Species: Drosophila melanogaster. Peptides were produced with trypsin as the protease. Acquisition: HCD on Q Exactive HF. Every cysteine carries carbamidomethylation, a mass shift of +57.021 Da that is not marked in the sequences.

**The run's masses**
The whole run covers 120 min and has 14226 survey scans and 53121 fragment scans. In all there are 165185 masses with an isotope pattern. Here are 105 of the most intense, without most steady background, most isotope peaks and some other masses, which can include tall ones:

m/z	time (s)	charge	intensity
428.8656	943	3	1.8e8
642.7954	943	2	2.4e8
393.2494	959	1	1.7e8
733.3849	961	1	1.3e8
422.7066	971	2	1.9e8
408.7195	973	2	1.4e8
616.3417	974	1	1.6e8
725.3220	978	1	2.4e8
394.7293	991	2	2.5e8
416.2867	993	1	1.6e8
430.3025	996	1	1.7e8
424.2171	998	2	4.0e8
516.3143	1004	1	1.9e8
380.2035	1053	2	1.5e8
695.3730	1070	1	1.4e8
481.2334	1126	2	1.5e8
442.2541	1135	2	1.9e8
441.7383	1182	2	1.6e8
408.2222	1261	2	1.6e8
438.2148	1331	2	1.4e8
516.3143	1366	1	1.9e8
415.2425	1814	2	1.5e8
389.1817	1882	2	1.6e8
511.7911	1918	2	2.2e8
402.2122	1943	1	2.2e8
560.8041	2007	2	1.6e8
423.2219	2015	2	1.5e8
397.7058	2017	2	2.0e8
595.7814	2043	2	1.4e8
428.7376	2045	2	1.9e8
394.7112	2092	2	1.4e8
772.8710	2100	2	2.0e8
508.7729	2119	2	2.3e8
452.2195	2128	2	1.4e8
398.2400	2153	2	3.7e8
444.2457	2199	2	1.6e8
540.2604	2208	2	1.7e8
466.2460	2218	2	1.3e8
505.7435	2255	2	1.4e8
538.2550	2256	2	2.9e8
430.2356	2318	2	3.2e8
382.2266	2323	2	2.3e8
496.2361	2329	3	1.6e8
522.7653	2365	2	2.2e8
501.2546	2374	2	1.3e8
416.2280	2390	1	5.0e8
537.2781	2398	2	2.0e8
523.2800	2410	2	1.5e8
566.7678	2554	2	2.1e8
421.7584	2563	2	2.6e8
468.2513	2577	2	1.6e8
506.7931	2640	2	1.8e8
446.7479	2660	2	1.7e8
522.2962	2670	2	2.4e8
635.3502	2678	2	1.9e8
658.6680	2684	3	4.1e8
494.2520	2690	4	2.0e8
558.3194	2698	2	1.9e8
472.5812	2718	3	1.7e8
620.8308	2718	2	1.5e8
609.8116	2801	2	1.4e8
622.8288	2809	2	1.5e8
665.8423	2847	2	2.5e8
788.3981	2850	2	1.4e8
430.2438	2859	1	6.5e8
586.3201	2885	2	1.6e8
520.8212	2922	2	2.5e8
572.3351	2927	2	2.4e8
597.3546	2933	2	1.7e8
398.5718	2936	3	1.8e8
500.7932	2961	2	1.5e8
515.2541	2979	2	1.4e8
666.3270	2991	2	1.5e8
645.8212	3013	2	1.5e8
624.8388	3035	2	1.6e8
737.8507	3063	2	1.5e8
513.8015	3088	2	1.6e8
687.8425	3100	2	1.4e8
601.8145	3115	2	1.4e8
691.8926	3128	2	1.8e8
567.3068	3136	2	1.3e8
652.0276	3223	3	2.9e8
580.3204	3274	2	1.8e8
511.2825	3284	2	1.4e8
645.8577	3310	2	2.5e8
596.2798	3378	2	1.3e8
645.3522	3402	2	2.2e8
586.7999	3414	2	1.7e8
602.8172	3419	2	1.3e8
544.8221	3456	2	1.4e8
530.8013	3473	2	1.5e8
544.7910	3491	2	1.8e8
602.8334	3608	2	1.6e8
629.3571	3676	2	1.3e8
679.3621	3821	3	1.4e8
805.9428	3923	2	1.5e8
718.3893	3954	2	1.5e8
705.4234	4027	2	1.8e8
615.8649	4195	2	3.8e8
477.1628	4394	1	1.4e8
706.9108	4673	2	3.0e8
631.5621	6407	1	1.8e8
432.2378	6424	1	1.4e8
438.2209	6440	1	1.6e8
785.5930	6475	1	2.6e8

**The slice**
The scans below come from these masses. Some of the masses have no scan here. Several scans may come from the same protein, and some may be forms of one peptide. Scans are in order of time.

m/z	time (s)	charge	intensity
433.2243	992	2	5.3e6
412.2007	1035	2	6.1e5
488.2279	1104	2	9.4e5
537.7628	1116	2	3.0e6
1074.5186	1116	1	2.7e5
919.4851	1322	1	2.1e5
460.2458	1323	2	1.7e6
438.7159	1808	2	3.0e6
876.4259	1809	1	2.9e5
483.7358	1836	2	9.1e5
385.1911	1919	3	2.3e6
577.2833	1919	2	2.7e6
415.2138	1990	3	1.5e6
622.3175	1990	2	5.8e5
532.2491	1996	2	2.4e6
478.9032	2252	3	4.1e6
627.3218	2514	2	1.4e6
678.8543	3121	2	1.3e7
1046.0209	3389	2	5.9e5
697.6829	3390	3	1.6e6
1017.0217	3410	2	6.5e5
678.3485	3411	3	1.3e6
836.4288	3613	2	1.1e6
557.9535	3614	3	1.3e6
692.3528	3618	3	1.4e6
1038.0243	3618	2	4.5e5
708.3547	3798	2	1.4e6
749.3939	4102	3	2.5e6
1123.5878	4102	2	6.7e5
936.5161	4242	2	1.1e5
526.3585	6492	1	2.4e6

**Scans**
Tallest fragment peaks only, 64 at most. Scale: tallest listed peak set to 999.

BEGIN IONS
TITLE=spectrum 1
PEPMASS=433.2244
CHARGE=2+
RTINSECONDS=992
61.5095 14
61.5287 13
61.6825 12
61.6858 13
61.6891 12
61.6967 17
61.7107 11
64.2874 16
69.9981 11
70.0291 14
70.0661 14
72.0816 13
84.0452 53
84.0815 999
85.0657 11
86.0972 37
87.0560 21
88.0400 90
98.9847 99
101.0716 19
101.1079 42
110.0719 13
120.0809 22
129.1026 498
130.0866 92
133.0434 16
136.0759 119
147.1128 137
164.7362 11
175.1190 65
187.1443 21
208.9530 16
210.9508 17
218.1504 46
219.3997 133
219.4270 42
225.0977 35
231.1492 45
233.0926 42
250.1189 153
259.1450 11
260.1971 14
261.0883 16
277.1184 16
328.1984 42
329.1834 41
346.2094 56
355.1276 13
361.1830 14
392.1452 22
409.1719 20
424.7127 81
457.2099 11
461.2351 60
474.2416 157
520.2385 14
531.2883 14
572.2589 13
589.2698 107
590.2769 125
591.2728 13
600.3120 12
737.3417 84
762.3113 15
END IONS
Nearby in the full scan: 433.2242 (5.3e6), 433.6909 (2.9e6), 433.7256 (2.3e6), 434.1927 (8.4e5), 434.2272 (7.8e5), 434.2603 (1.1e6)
Annotated peaks:
147.11  y1
218.15  y2
346.21  y3
461.24  y4
590.28  y5
737.34  y6
520.24  b4
129.10  y1-H2O
130.09  y1-NH3
328.20  y3-H2O
329.18  y3-NH3
572.26  y5-H2O
259.15  b2-NH3
101.11  a1
424.71  prec-NH3 2+
392.15  FED internal
84.05  immonium E-H2O
84.08  immonium K-NH3
88.04  immonium D
101.07  immonium Q
120.08  immonium F
Likeliest peptide: KFEDQAK
Confidence: 99%
From: Lamin-C (LamC, Q03427)

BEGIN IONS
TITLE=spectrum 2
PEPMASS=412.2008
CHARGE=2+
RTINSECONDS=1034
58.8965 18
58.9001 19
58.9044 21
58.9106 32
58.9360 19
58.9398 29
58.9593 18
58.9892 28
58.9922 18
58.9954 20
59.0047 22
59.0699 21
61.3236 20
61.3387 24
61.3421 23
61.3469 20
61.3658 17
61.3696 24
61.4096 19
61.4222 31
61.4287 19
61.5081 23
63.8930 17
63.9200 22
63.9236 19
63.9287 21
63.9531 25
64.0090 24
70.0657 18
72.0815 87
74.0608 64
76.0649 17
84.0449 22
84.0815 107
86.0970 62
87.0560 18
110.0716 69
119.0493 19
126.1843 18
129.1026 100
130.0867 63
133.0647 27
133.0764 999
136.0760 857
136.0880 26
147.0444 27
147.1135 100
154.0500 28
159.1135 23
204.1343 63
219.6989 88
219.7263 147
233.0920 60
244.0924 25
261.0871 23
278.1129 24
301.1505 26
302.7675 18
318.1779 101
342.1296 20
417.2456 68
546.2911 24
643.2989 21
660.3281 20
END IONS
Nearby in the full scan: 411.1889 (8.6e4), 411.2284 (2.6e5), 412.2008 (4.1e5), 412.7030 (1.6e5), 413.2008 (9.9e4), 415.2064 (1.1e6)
Annotated peaks:
147.11  y1
204.13  y2
318.18  y3
417.25  y4
546.29  y5
660.33  y6
278.11  b2
129.10  y1-H2O
130.09  y1-NH3
301.15  y3-NH3
643.30  y6-NH3
261.09  b2-NH3
72.08  immonium V
84.04  immonium E-H2O
84.08  immonium K-NH3
87.06  immonium N
136.08  immonium Y
Likeliest peptide: YNEVNGK
Confidence: 99%
From: Lamin-C (LamC, Q03427)

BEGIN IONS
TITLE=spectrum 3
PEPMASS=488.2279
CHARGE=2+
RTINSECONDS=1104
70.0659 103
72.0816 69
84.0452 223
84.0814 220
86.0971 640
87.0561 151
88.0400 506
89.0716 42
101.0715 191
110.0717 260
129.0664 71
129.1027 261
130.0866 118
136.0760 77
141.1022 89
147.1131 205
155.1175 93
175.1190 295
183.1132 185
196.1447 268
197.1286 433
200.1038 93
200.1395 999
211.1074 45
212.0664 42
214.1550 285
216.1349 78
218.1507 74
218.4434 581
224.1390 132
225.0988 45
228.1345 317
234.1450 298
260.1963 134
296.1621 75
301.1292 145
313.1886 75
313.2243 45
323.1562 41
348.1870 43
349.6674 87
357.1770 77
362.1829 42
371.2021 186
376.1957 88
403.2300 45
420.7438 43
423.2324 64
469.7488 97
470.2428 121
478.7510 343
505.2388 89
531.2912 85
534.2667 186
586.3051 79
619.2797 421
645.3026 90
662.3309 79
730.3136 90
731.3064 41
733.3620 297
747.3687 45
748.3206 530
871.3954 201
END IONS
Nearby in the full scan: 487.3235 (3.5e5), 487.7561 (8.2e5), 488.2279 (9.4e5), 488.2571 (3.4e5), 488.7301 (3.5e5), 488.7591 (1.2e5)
Annotated peaks:
175.12  y1
376.20  y3
505.24  y4
619.28  y5
748.32  y6
228.13  b2
357.18  b3
730.31  y6-H2O
211.11  b2-NH3
87.06  a1
200.14  a2
84.05  immonium E-H2O
86.10  immonium L/I
Likeliest peptide: NLENENSR
Confidence: 99%
From: Lamin-C (LamC, Q03427)
Likely co-fragmented peptide: QLAQYHSK, charge 2, m/z 487.75; its peaks: y1 147.11, y2 234.15, b3 313.19, y3 371.20, y4 534.27, y5 662.33, y6 733.36

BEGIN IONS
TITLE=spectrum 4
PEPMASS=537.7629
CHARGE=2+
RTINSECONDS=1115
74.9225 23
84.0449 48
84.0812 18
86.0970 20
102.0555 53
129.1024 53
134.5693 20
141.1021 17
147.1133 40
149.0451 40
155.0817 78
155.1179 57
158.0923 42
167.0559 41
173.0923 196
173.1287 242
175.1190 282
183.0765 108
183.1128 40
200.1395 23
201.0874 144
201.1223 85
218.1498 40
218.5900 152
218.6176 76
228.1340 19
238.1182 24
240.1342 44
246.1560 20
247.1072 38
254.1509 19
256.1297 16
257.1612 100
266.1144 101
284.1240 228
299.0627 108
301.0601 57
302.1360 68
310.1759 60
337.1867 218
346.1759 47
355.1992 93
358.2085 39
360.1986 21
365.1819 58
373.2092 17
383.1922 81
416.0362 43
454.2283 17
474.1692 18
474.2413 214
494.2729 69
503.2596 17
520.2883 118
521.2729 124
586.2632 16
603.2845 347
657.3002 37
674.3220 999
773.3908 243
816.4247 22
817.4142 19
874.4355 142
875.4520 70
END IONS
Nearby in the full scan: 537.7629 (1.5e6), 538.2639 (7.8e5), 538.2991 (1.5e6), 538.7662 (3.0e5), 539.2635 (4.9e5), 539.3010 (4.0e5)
Annotated peaks:
175.12  y1
246.16  y2
360.20  y3
474.24  y4
603.28  y5
674.32  y6
773.39  y7
874.44  y8
201.09  b2
302.14  b3
158.09  y1-NH3
586.26  y5-NH3
657.30  y6-NH3
183.08  b2-H2O
284.12  b3-H2O
383.19  b4-H2O
454.23  b5-H2O
102.06  a1
173.09  a2
173.13  TV-CO internal
183.11  TV-H2O internal
201.12  TV internal
84.04  immonium E-H2O
Likeliest peptide: EATVAENNAR
Confidence: 99%
From: Lamin-C (LamC, Q03427)

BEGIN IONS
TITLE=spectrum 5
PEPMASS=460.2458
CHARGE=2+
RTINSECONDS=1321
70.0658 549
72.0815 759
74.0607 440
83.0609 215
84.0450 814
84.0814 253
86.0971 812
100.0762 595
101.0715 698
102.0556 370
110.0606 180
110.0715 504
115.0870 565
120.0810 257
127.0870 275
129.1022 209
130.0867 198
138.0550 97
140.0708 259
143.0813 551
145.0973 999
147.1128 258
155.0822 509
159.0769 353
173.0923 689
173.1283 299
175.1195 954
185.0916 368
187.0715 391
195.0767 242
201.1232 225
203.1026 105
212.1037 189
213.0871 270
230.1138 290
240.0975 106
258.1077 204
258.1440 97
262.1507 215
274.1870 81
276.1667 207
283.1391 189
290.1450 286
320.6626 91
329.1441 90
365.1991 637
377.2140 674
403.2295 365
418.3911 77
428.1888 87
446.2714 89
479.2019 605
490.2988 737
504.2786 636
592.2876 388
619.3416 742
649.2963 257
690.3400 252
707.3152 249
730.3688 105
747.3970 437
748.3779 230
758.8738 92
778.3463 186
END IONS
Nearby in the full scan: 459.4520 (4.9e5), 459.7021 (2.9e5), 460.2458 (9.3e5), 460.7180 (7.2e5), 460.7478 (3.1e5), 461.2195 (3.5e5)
Annotated peaks:
175.12  y1
276.17  y2
377.21  y3
490.30  y4
619.34  y5
747.40  y6
173.09  b2
730.37  y6-NH3
365.20  y6-H2O 2+
155.08  b2-H2O
283.14  b3-H2O
145.10  a2
74.06  immonium T
84.05  immonium E-H2O
86.10  immonium L/I
101.07  immonium Q
102.06  immonium E
Likeliest peptide: ATQELTTR
Confidence: 99%
From: GCS light chain (Gclm, Q9VCW6)
Likely co-fragmented peptide: AAADIGCSR, charge 2, m/z 460.72; its peaks: b2 143.08, y2 262.15, b4 329.14, y4 479.20, y5 592.29, y6 707.32, y7 778.35

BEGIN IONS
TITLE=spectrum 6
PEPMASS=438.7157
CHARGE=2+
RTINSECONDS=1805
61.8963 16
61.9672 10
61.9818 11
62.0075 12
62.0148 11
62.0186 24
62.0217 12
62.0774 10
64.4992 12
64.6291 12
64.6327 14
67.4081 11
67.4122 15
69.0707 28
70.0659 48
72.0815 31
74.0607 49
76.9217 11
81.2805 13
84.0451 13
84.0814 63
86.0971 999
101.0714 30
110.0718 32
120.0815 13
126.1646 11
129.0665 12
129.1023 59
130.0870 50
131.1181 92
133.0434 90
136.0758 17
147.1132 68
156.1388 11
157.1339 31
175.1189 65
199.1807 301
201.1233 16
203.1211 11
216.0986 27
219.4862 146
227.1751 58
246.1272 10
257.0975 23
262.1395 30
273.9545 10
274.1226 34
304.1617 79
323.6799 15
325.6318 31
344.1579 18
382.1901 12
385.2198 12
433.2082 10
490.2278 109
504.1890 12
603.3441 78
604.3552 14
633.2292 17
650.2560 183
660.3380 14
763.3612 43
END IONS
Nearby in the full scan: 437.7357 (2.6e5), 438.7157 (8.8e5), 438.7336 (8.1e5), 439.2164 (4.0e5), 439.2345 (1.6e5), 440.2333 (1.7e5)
Annotated peaks:
175.12  y1
304.16  y2
433.21  y3
490.23  y4
650.26  y5
325.63  y5 2+
227.18  b2
633.23  y5-NH3
199.18  a2
246.13  LC-CO internal
274.12  LC internal
84.05  immonium E-H2O
86.10  immonium L/I
133.04  immonium C(cam)
Likeliest peptide: LLCGEER
Confidence: 98%
From: Lamin-C (LamC, Q03427)

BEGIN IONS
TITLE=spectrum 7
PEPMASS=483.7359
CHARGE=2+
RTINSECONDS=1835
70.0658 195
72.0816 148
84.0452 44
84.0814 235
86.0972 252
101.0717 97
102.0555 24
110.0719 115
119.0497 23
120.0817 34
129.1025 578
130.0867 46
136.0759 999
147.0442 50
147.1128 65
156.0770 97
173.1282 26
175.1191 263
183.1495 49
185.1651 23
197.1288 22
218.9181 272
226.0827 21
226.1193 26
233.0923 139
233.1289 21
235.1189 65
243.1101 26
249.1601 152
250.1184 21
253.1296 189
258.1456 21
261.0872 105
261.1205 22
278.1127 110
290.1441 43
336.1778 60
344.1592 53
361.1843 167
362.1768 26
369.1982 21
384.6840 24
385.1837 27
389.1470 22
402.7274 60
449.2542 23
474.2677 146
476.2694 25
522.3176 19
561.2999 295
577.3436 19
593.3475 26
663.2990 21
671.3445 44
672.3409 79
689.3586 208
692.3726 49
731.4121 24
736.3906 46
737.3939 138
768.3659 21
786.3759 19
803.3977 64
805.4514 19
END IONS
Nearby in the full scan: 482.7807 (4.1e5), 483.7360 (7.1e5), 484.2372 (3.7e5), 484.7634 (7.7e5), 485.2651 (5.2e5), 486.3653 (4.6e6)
Annotated peaks:
175.12  y1
290.14  y2
361.18  y3
474.27  y4
561.30  y5
689.36  y6
803.40  y7
278.11  b2
344.16  y3-NH3
671.34  y6-H2O
336.18  y6-H2O 2+
786.38  y7-NH3
261.09  b2-NH3
389.15  b3-NH3
250.12  a2
243.11  NQ internal
84.05  immonium Q-NH3
86.10  immonium L/I
101.07  immonium Q
136.08  immonium Y
Likeliest peptide: YNQSLADR
Confidence: 99%
From: Lamin-C (LamC, Q03427)

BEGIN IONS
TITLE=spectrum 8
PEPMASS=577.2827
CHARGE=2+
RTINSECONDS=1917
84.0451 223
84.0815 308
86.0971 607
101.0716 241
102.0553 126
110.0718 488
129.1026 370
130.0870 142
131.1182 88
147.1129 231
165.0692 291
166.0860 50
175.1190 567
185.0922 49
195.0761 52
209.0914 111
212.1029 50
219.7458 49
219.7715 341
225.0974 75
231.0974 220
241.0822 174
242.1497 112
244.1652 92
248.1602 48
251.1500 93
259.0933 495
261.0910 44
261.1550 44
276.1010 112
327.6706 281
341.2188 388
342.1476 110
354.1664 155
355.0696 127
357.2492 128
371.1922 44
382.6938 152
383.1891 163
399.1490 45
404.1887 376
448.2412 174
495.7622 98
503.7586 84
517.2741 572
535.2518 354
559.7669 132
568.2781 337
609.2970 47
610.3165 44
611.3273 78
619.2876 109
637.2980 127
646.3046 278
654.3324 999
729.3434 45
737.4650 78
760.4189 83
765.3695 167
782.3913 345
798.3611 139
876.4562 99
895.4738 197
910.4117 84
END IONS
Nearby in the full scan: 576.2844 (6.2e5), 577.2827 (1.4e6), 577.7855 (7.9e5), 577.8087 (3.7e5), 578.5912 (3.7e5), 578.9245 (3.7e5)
Annotated peaks:
175.12  y1
404.19  y3
517.27  y4
654.33  y5
327.67  y5 2+
782.39  y6
895.47  y7
448.24  y7 2+
259.09  b2
637.30  b5
765.37  y6-NH3
382.69  y6-H2O 2+
383.19  y6-NH3 2+
503.76  y8-H2O 2+
241.08  b2-H2O
354.17  b3-H2O
619.29  b5-H2O
102.06  a1
231.10  a2
609.30  a5
568.28  prec-H2O 2+
242.15  LQ internal
251.15  HL internal
371.19  ELQ internal
84.05  immonium E-H2O
86.10  immonium L/I
101.07  immonium Q
110.07  immonium H
Likeliest peptide: EELQHLNDR
Confidence: 99%
From: Lamin-C (LamC, Q03427)

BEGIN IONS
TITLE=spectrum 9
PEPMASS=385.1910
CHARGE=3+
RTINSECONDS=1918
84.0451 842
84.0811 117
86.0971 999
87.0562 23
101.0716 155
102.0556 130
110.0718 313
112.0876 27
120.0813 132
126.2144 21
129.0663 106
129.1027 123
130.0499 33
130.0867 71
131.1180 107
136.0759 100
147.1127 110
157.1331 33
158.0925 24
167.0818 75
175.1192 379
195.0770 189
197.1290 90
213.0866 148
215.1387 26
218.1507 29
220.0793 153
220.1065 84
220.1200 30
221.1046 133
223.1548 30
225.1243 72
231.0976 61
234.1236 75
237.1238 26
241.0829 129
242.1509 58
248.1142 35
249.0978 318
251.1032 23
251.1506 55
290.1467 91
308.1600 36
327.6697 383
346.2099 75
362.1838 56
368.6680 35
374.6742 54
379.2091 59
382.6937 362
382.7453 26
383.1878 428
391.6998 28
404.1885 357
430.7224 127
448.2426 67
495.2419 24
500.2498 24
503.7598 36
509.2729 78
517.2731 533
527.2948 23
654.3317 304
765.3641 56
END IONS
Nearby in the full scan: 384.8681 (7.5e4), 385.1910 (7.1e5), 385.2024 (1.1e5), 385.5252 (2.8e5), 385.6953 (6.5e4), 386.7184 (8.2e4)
Same neutral mass as scan 8, at another charge and at about the same time. The peaks in common include scan 8's y1, y3, y4, y5, y5 2+ and y7 2+.
Annotated peaks:
175.12  y1
290.15  y2
404.19  y3
517.27  y4
654.33  y5
327.67  y5 2+
391.70  y6 2+
448.24  y7 2+
158.09  y1-NH3
500.25  y4-NH3
765.36  y6-NH3
382.69  y6-H2O 2+
383.19  y6-NH3 2+
503.76  y8-H2O 2+
241.08  b2-H2O
102.06  a1
231.10  a2
223.15  HL-CO internal
242.15  LQ internal
251.15  HL internal
379.21  LQH internal
84.05  immonium E-H2O
86.10  immonium L/I
87.06  immonium N
101.07  immonium Q
110.07  immonium H
112.09  immonium R-NH3
Likeliest peptide: EELQHLNDR
Confidence: 99%
From: Lamin-C (LamC, Q03427)

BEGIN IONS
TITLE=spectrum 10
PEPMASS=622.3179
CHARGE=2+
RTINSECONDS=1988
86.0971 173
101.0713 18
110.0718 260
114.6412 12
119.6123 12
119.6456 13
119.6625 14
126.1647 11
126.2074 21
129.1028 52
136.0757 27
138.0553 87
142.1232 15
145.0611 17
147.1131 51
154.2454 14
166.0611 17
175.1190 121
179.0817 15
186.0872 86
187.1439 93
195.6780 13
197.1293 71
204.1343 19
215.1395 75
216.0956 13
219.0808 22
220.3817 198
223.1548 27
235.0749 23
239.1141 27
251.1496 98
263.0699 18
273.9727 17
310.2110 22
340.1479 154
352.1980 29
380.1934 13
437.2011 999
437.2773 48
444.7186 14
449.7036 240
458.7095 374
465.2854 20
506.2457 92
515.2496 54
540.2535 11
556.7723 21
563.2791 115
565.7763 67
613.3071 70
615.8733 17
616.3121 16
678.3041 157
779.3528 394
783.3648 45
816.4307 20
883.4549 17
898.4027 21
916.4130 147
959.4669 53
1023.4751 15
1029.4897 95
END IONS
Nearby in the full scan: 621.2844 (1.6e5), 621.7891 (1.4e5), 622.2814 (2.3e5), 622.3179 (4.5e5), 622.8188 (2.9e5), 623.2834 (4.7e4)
Annotated peaks:
175.12  y1
563.28  y5
678.30  y6
779.35  y7
916.41  y8
458.71  y8 2+
1029.49  y9
515.25  y9 2+
565.78  y10 2+
215.14  b2
465.29  b4
898.40  y8-H2O
449.70  y8-H2O 2+
506.25  y9-H2O 2+
556.77  y10-H2O 2+
197.13  b2-H2O
310.21  b3-H2O
187.14  a2
613.31  prec-H2O 2+
223.15  LH-CO internal
239.11  HT internal
251.15  LH internal
352.20  TLH internal
86.10  immonium L/I
110.07  immonium H
Likeliest peptide: ITLHTDSTAER
Confidence: 99%
From: GCS light chain (Gclm, Q9VCW6)

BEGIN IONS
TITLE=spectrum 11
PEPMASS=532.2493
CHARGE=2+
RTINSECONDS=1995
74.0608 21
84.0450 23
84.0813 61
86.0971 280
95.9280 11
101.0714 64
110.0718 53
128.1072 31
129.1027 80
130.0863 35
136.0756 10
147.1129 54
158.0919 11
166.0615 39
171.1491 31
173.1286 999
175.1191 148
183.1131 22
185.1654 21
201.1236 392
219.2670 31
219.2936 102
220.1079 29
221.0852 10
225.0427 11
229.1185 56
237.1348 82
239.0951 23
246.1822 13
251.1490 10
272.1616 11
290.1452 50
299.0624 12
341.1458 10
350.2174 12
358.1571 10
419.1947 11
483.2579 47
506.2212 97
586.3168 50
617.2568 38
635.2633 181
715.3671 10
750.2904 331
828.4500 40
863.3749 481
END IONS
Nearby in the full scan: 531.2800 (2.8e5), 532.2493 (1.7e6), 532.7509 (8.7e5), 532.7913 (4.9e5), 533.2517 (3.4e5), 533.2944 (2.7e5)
Annotated peaks:
175.12  y1
290.15  y2
506.22  y4
635.26  y5
750.29  y6
863.37  y7
201.12  b2
158.09  y1-NH3
617.26  y5-H2O
183.11  b2-H2O
74.06  a1
173.13  a2
229.12  ID internal
84.05  immonium E-H2O
86.10  immonium L/I
Likeliest peptide: TVIDESEDR
Confidence: 99%
From: Lamin-C (LamC, Q03427)
Likely co-fragmented peptide: VHIEPNEVK, charge 2, m/z 532.79; its peaks: y1 147.11, b2 237.13, y2 246.18, b3 350.22, y5 586.32, y6 715.37, y7 828.45

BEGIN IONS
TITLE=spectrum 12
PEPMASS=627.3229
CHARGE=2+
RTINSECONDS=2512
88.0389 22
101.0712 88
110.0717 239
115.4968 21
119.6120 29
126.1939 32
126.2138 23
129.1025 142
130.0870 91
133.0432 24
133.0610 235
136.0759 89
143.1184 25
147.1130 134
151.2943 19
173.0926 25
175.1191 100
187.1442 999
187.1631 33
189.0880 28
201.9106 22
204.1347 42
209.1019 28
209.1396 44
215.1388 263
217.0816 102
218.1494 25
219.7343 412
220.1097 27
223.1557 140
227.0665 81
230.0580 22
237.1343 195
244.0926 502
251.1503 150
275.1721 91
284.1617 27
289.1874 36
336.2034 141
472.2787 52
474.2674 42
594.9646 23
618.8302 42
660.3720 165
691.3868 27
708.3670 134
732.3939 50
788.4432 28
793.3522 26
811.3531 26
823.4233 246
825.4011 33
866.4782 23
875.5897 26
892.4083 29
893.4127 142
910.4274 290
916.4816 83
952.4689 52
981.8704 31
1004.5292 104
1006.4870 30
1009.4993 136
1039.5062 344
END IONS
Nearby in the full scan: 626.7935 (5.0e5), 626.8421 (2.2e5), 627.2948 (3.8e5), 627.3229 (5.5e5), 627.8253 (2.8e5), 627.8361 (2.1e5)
Annotated peaks:
147.11  y1
218.15  y2
289.19  y3
474.27  y5
660.37  y7
823.42  y8
952.47  y9
1039.51  y10
215.14  b2
129.10  y1-H2O
130.09  y1-NH3
284.16  b3-H2O
187.14  a2
136.08  immonium Y
Likeliest peptide: TLSEYSVNAAAK
Confidence: 99%
From: Lamin-C (LamC, Q03427)
Likely co-fragmented peptide: HLTDDAASVVVK, charge 2, m/z 627.84; its peaks: b2 251.15, b8 811.35, b9 910.43, y10 1004.53, b10 1009.50

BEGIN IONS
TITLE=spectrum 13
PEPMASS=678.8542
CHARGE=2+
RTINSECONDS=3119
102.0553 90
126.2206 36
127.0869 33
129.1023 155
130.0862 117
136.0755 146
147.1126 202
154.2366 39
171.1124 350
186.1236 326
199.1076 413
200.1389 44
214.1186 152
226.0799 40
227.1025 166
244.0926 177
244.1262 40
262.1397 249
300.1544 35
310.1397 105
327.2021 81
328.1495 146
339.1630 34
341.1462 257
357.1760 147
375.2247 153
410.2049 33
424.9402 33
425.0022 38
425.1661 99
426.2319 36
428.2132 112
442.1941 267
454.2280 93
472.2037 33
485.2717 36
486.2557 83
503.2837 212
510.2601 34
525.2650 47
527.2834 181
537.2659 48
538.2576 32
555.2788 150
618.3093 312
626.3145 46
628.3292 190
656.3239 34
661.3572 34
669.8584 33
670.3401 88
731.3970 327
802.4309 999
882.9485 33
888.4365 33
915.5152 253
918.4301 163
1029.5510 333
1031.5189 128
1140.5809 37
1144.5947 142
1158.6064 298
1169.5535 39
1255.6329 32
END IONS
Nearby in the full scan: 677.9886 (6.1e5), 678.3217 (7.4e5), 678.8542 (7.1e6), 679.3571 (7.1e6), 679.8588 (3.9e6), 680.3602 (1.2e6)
Annotated peaks:
147.11  y1
262.14  y2
375.22  y3
503.28  y4
618.31  y5
731.40  y6
802.43  y7
915.52  y8
1029.55  y9
1158.61  y10
628.33  y11 2+
199.11  b2
328.15  b3
442.19  b4
555.28  b5
626.31  b6
129.10  y1-H2O
130.09  y1-NH3
244.13  y2-H2O
485.27  y4-H2O
486.26  y4-NH3
1140.58  y10-H2O
310.14  b3-H2O
425.17  b4-NH3
537.27  b5-H2O
538.26  b5-NH3
171.11  a2
300.15  a3
527.28  a5
670.34  prec-NH3 2+
227.10  PE internal
244.09  EN internal
341.15  PEN internal
357.18  ENI internal
428.21  ENIA internal
454.23  PENI internal
472.20  DQLD internal
525.27  PENIA internal
102.06  immonium E
Likeliest peptide: TPENIAIDQLDK
Confidence: 99%
From: Mitochondrial import inner membrane translocase subunit Tim9 (Tim9a, Q9VYD7)
Likely co-fragmented peptide: NVIIEQSWGSPK, charge 2, m/z 679.36; its peaks: b2 214.12, b3 327.20, y8 918.43, y9 1031.52, y10 1144.59

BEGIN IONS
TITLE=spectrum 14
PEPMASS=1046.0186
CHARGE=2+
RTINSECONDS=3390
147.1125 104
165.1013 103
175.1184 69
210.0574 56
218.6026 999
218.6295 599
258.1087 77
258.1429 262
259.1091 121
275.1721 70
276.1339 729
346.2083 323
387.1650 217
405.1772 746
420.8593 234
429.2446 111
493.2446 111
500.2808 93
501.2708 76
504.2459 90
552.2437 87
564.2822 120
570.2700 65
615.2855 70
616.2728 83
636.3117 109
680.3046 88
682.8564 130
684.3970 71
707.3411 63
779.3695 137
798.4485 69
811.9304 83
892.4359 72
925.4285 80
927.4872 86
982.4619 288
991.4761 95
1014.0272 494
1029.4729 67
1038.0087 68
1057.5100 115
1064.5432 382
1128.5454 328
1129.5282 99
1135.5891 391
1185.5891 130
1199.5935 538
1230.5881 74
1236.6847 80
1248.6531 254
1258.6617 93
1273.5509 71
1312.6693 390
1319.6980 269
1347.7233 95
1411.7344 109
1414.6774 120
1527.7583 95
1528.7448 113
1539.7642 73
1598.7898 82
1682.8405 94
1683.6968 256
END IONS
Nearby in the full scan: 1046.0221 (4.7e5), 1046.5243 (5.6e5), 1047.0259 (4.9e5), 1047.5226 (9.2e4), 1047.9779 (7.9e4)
Annotated peaks:
147.11  y1
275.17  y2
346.21  y3
493.24  y4
564.28  y5
991.48  y9
1128.55  y10
1199.59  y11
1312.67  y12
1411.73  y13
276.13  b2
405.18  b3
552.24  b4
680.30  b5
779.37  b6
1414.68  b12
1527.76  b13
1598.79  b14
258.14  y2-NH3
429.24  y4-CH4SO
500.28  y5-CH4SO
798.45  y8-CH4SO
927.49  y9-CH4SO
1064.54  y10-CH4SO
1135.59  y11-CH4SO
259.11  b2-NH3
387.17  b3-H2O
1014.03  prec-CH4SO 2+
258.11  QE internal
504.25  EFQV internal
Likeliest peptide: FQEFQVIAHENALAM[Oxidation]AQK
Confidence: 99%
From: Mitochondrial import inner membrane translocase subunit Tim9 (Tim9a, Q9VYD7)

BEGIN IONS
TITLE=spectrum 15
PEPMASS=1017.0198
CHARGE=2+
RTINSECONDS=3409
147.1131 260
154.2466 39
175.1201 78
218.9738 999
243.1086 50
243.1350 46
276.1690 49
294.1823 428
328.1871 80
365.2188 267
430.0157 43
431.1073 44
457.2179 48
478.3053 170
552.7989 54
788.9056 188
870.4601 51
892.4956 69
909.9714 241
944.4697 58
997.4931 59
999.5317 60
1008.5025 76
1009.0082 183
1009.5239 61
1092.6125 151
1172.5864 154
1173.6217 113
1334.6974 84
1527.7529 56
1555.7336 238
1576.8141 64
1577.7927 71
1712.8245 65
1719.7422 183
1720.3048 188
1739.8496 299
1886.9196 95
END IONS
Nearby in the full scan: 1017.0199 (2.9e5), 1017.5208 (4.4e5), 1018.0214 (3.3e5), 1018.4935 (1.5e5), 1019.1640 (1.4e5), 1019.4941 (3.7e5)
Annotated peaks:
147.11  y1
294.18  y2
365.22  y3
478.31  y4
892.50  y7
1092.61  y9
1334.70  y11
1576.81  y13
788.91  y13 2+
909.97  y15 2+
328.19  b3
1555.73  b13
1739.85  b15
1886.92  b16
276.17  y2-H2O
1008.50  prec-NH3 2+
243.11  NQ internal
243.14  LE internal
Likeliest peptide: VDLENQNQSLREELAFK
Confidence: 99%
From: Lamin-C (LamC, Q03427)

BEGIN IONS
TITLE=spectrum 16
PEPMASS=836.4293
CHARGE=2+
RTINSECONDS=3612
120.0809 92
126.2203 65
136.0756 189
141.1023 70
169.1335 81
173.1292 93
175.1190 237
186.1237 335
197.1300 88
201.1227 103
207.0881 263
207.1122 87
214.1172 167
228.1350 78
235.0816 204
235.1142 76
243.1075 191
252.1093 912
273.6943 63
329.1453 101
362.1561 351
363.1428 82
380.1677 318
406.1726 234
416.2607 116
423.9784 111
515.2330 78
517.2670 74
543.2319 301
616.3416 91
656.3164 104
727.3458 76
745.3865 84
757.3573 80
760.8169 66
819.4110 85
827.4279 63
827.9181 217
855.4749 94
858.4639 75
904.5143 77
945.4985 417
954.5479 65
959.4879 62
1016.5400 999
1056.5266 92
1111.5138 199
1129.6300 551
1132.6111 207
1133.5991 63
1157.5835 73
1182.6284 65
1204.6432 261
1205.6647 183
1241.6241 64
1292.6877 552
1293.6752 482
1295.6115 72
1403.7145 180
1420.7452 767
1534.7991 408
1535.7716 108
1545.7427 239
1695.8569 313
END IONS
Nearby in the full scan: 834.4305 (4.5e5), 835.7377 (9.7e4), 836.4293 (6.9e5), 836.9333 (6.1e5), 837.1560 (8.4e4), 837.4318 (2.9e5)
Annotated peaks:
175.12  y1
416.26  y3
616.34  y5
745.39  y6
858.46  y7
945.50  y8
1016.54  y9
1129.63  y10
1292.69  y11
1420.75  y12
1534.80  y13
252.11  b2
380.17  b3
543.23  b4
656.32  b5
727.35  b6
1403.71  y12-NH3
235.08  b2-NH3
362.16  b3-H2O
363.14  b3-NH3
515.23  a4
827.43  prec-H2O 2+
827.92  prec-NH3 2+
173.13  SL-CO internal
201.12  SL internal
243.11  NQ internal
406.17  NQY internal
136.08  immonium Y
Likeliest peptide: HNQYIASLEAELQR
Confidence: 99%
From: Lamin-C (LamC, Q03427)

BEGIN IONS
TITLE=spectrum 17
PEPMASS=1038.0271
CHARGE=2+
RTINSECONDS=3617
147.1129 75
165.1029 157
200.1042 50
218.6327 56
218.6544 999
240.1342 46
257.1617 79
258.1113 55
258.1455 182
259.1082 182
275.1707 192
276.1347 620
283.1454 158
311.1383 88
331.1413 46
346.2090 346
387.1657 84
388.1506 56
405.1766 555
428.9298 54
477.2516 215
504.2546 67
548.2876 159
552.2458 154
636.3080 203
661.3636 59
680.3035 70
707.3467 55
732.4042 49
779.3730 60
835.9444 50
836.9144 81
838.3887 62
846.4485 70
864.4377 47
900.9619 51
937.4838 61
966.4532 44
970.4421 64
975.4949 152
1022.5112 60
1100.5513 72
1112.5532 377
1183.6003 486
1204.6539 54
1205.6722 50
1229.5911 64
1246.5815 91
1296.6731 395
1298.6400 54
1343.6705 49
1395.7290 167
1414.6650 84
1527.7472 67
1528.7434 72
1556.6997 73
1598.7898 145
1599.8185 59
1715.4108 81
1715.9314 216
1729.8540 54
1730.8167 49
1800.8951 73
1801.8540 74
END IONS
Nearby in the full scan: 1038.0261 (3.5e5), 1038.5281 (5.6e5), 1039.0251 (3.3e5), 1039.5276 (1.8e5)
Compared with scan 14, this peptide measures about 15.98 Da lighter. The peaks in common include scan 14's b5, b6, b12, b13, b14, y1, y2 and y3. Moved by the same mass: that scan's y4 to 477.25, y5 to 548.29, y9 to 975.49, y10 to 1112.55, y11 to 1183.60.
Annotated peaks:
147.11  y1
275.17  y2
346.21  y3
477.25  y4
548.29  y5
661.36  y6
732.40  y7
846.45  y8
975.49  y9
1112.55  y10
1183.60  y11
1296.67  y12
1395.73  y13
835.94  y15 2+
276.13  b2
405.18  b3
552.25  b4
680.30  b5
779.37  b6
1100.55  b9
1229.59  b10
1414.67  b12
1527.75  b13
1598.79  b14
1729.85  b15
1800.90  b16
257.16  y2-H2O
258.15  y2-NH3
259.11  b2-NH3
387.17  b3-H2O
388.15  b3-NH3
200.10  AQ internal
331.14  MAQ internal
1528.74  b13 M+1
Likeliest peptide: FQEFQVIAHENALAMAQK
Confidence: 99%
From: Mitochondrial import inner membrane translocase subunit Tim9 (Tim9a, Q9VYD7)

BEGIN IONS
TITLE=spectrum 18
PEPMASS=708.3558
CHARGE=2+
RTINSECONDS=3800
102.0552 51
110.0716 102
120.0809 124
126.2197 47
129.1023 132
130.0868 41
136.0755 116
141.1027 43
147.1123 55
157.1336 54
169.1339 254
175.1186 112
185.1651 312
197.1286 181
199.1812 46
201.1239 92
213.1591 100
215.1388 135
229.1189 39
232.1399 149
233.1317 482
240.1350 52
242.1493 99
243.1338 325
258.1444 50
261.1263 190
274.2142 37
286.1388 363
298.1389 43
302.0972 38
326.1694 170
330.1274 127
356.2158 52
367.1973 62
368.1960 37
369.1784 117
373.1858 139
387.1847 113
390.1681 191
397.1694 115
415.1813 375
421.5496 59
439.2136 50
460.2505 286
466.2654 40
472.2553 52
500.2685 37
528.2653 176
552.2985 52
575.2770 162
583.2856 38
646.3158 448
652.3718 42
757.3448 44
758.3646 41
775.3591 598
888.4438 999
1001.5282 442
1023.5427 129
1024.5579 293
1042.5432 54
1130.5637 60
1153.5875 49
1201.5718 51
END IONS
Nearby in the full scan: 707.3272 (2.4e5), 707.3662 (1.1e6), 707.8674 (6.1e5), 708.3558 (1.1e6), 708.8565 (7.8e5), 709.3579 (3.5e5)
Annotated peaks:
175.12  y1
232.14  y2
460.25  y4
575.28  y5
646.32  y6
775.36  y7
888.44  y8
1001.53  y9
1130.56  y10
286.14  b3
415.18  b4
528.27  b5
757.34  y7-H2O
397.17  b4-H2O
258.14  a3
387.18  a4
500.27  a5
201.12  DL-CO internal
215.14  LE-CO internal
229.12  DL internal
243.13  LE internal
356.22  LEI internal
102.06  immonium E
Likeliest peptide: GDLEIIEADVEGR
Confidence: 99%
From: Lamin-C (LamC, Q03427)

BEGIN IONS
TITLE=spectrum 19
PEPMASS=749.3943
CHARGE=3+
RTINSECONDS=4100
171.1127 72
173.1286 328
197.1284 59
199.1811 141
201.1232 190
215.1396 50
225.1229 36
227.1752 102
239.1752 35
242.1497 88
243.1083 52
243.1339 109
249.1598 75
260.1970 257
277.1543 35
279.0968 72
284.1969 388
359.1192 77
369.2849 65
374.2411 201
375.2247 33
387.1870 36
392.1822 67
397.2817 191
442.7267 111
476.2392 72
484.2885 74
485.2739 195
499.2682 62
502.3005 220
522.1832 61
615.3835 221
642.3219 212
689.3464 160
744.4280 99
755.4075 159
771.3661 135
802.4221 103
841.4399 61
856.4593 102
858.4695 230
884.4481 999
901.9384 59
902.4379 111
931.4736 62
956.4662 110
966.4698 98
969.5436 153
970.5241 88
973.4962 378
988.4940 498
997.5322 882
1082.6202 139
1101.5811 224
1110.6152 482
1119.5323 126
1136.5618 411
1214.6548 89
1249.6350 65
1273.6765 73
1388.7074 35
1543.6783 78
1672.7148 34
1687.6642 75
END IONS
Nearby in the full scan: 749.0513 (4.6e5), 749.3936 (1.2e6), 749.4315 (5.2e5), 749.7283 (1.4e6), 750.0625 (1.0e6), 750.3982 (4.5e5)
Annotated peaks:
260.20  y2
374.24  y3
502.30  y4
615.38  y5
744.43  y6
858.47  y7
973.50  y8
1136.56  y9
1249.64  y10
642.32  b5
755.41  b6
884.45  b7
442.73  b7 2+
997.53  b8
499.27  b8 2+
1110.62  b9
1273.68  b10
1388.71  b11
484.29  y4-H2O
485.27  y4-NH3
841.44  y7-NH3
956.47  y8-NH3
1119.53  y9-NH3
856.46  a7
969.54  a8
1082.62  a9
199.18  LL-CO internal
215.14  EI-CO internal
225.12  EI-H2O internal
227.18  LL internal
242.15  IQ internal
243.11  QN internal
243.13  EI internal
249.16  LY-CO internal
277.15  LY internal
279.10  YD internal
359.12  DNE internal
392.18  LYD internal
522.18  YDNE internal
Likeliest peptide: INREEIELLYDNEIQNLK
Confidence: 99%
From: Lamin-C (LamC, Q03427)
Likely co-fragmented peptide: GIILIGEIGGVAEEK, charge 2, m/z 749.43; its peaks: b2 171.11, b3 284.20, b4 397.28, y4 476.24, y7 689.35, y9 931.47, y10 988.49, y11 1101.58

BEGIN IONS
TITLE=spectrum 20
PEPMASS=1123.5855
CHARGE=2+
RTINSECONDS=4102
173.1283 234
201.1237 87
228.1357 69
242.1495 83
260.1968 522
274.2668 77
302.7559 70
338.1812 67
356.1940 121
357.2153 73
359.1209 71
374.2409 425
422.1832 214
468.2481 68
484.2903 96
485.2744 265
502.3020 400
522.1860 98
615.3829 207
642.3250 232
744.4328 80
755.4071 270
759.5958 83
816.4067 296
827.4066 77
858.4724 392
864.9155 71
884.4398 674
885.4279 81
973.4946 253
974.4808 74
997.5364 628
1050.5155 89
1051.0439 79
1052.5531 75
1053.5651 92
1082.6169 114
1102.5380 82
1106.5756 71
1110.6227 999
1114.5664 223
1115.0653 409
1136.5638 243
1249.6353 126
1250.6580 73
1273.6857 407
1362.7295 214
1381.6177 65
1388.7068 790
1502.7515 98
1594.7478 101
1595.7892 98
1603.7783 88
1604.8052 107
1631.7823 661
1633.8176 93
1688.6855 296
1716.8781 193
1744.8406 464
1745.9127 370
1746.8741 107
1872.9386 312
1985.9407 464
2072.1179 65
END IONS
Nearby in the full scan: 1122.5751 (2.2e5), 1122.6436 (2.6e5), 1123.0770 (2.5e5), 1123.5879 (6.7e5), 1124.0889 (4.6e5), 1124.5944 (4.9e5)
Same neutral mass as scan 19, at another charge and at about the same time. Recurring here: scan 19's y3, y4, y5, y6, y7, y8, y9 and y10.
Annotated peaks:
260.20  y2
374.24  y3
502.30  y4
615.38  y5
744.43  y6
858.47  y7
973.49  y8
1136.56  y9
1249.64  y10
1362.73  y11
228.14  b2
642.33  b5
755.41  b6
884.44  b7
997.54  b8
1110.62  b9
1273.69  b10
1388.71  b11
1502.75  b12
1631.78  b13
816.41  b13 2+
1872.94  b15
357.22  y3-NH3
484.29  y4-H2O
485.27  y4-NH3
1716.88  y14-NH3
1082.62  a9
1114.57  prec-H2O 2+
1115.07  prec-NH3 2+
242.15  IQ internal
356.19  IQN internal
359.12  DNE internal
522.19  YDNE internal
Likeliest peptide: INREEIELLYDNEIQNLK
Confidence: 99%
From: Lamin-C (LamC, Q03427)

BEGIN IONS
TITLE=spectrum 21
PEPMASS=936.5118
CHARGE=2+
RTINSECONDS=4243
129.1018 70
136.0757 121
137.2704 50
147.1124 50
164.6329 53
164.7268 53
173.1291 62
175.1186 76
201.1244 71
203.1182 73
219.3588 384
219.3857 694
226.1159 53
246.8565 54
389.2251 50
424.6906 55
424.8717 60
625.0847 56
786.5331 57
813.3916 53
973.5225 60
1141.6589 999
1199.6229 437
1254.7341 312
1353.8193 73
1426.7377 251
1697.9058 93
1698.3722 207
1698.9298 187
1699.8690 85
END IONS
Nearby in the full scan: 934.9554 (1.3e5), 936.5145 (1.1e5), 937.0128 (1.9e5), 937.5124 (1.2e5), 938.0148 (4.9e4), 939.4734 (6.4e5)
Annotated peaks: no assignments
Likeliest peptide: no confident match

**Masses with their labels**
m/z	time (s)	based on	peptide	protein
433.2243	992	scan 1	KFEDQAK	LamC
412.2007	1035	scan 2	YNEVNGK	LamC
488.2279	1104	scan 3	NLENENSR	LamC
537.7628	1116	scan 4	EATVAENNAR	LamC
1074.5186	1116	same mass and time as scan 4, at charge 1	EATVAENNAR	LamC
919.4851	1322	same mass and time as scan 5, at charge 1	ATQELTTR	Gclm
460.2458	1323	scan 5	ATQELTTR	Gclm
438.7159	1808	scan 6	LLCGEER	LamC
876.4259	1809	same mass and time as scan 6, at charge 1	LLCGEER	LamC
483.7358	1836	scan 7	YNQSLADR	LamC
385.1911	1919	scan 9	EELQHLNDR	LamC
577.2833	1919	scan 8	EELQHLNDR	LamC
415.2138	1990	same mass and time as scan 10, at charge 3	ITLHTDSTAER	Gclm
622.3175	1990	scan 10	ITLHTDSTAER	Gclm
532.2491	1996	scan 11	TVIDESEDR	LamC
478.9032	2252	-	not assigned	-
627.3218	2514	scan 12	TLSEYSVNAAAK	LamC
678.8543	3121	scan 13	TPENIAIDQLDK	Tim9a
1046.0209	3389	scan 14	FQEFQVIAHENALAM[Oxidation]AQK	Tim9a
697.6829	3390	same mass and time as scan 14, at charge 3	FQEFQVIAHENALAM[Oxidation]AQK	Tim9a
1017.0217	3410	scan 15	VDLENQNQSLREELAFK	LamC
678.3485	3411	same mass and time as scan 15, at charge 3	VDLENQNQSLREELAFK	LamC
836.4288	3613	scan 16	HNQYIASLEAELQR	LamC
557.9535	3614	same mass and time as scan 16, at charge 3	HNQYIASLEAELQR	LamC
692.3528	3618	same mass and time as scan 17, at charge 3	FQEFQVIAHENALAMAQK	Tim9a
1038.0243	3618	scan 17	FQEFQVIAHENALAMAQK	Tim9a
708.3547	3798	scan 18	GDLEIIEADVEGR	LamC
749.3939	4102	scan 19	INREEIELLYDNEIQNLK	LamC
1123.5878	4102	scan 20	INREEIELLYDNEIQNLK	LamC
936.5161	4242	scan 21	not assigned	-
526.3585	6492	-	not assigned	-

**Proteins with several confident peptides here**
- Scans 1, 2, 3, 4, 6, 7, 8, 9, 11, 12, 15, 16, 18, 19 and 20: 13 peptides of Lamin-C (LamC, Q03427). These scans cover residues 48-56, 66-73, 141-150, 156-170, 172-178, 206-222, 273-290, 349-362, 394-400 and 457-490 of its 621 residues.
- Scans 5 and 10: 2 peptides of GCS light chain (Gclm, Q9VCW6). These scans cover residues 39-49 and 66-73 of its 285 residues.
- Scans 13, 14 and 17: 2 peptides of Mitochondrial import inner membrane translocase subunit Tim9 (Tim9a, Q9VYD7). These scans cover residues 4-15 and 74-91 of its 95 residues.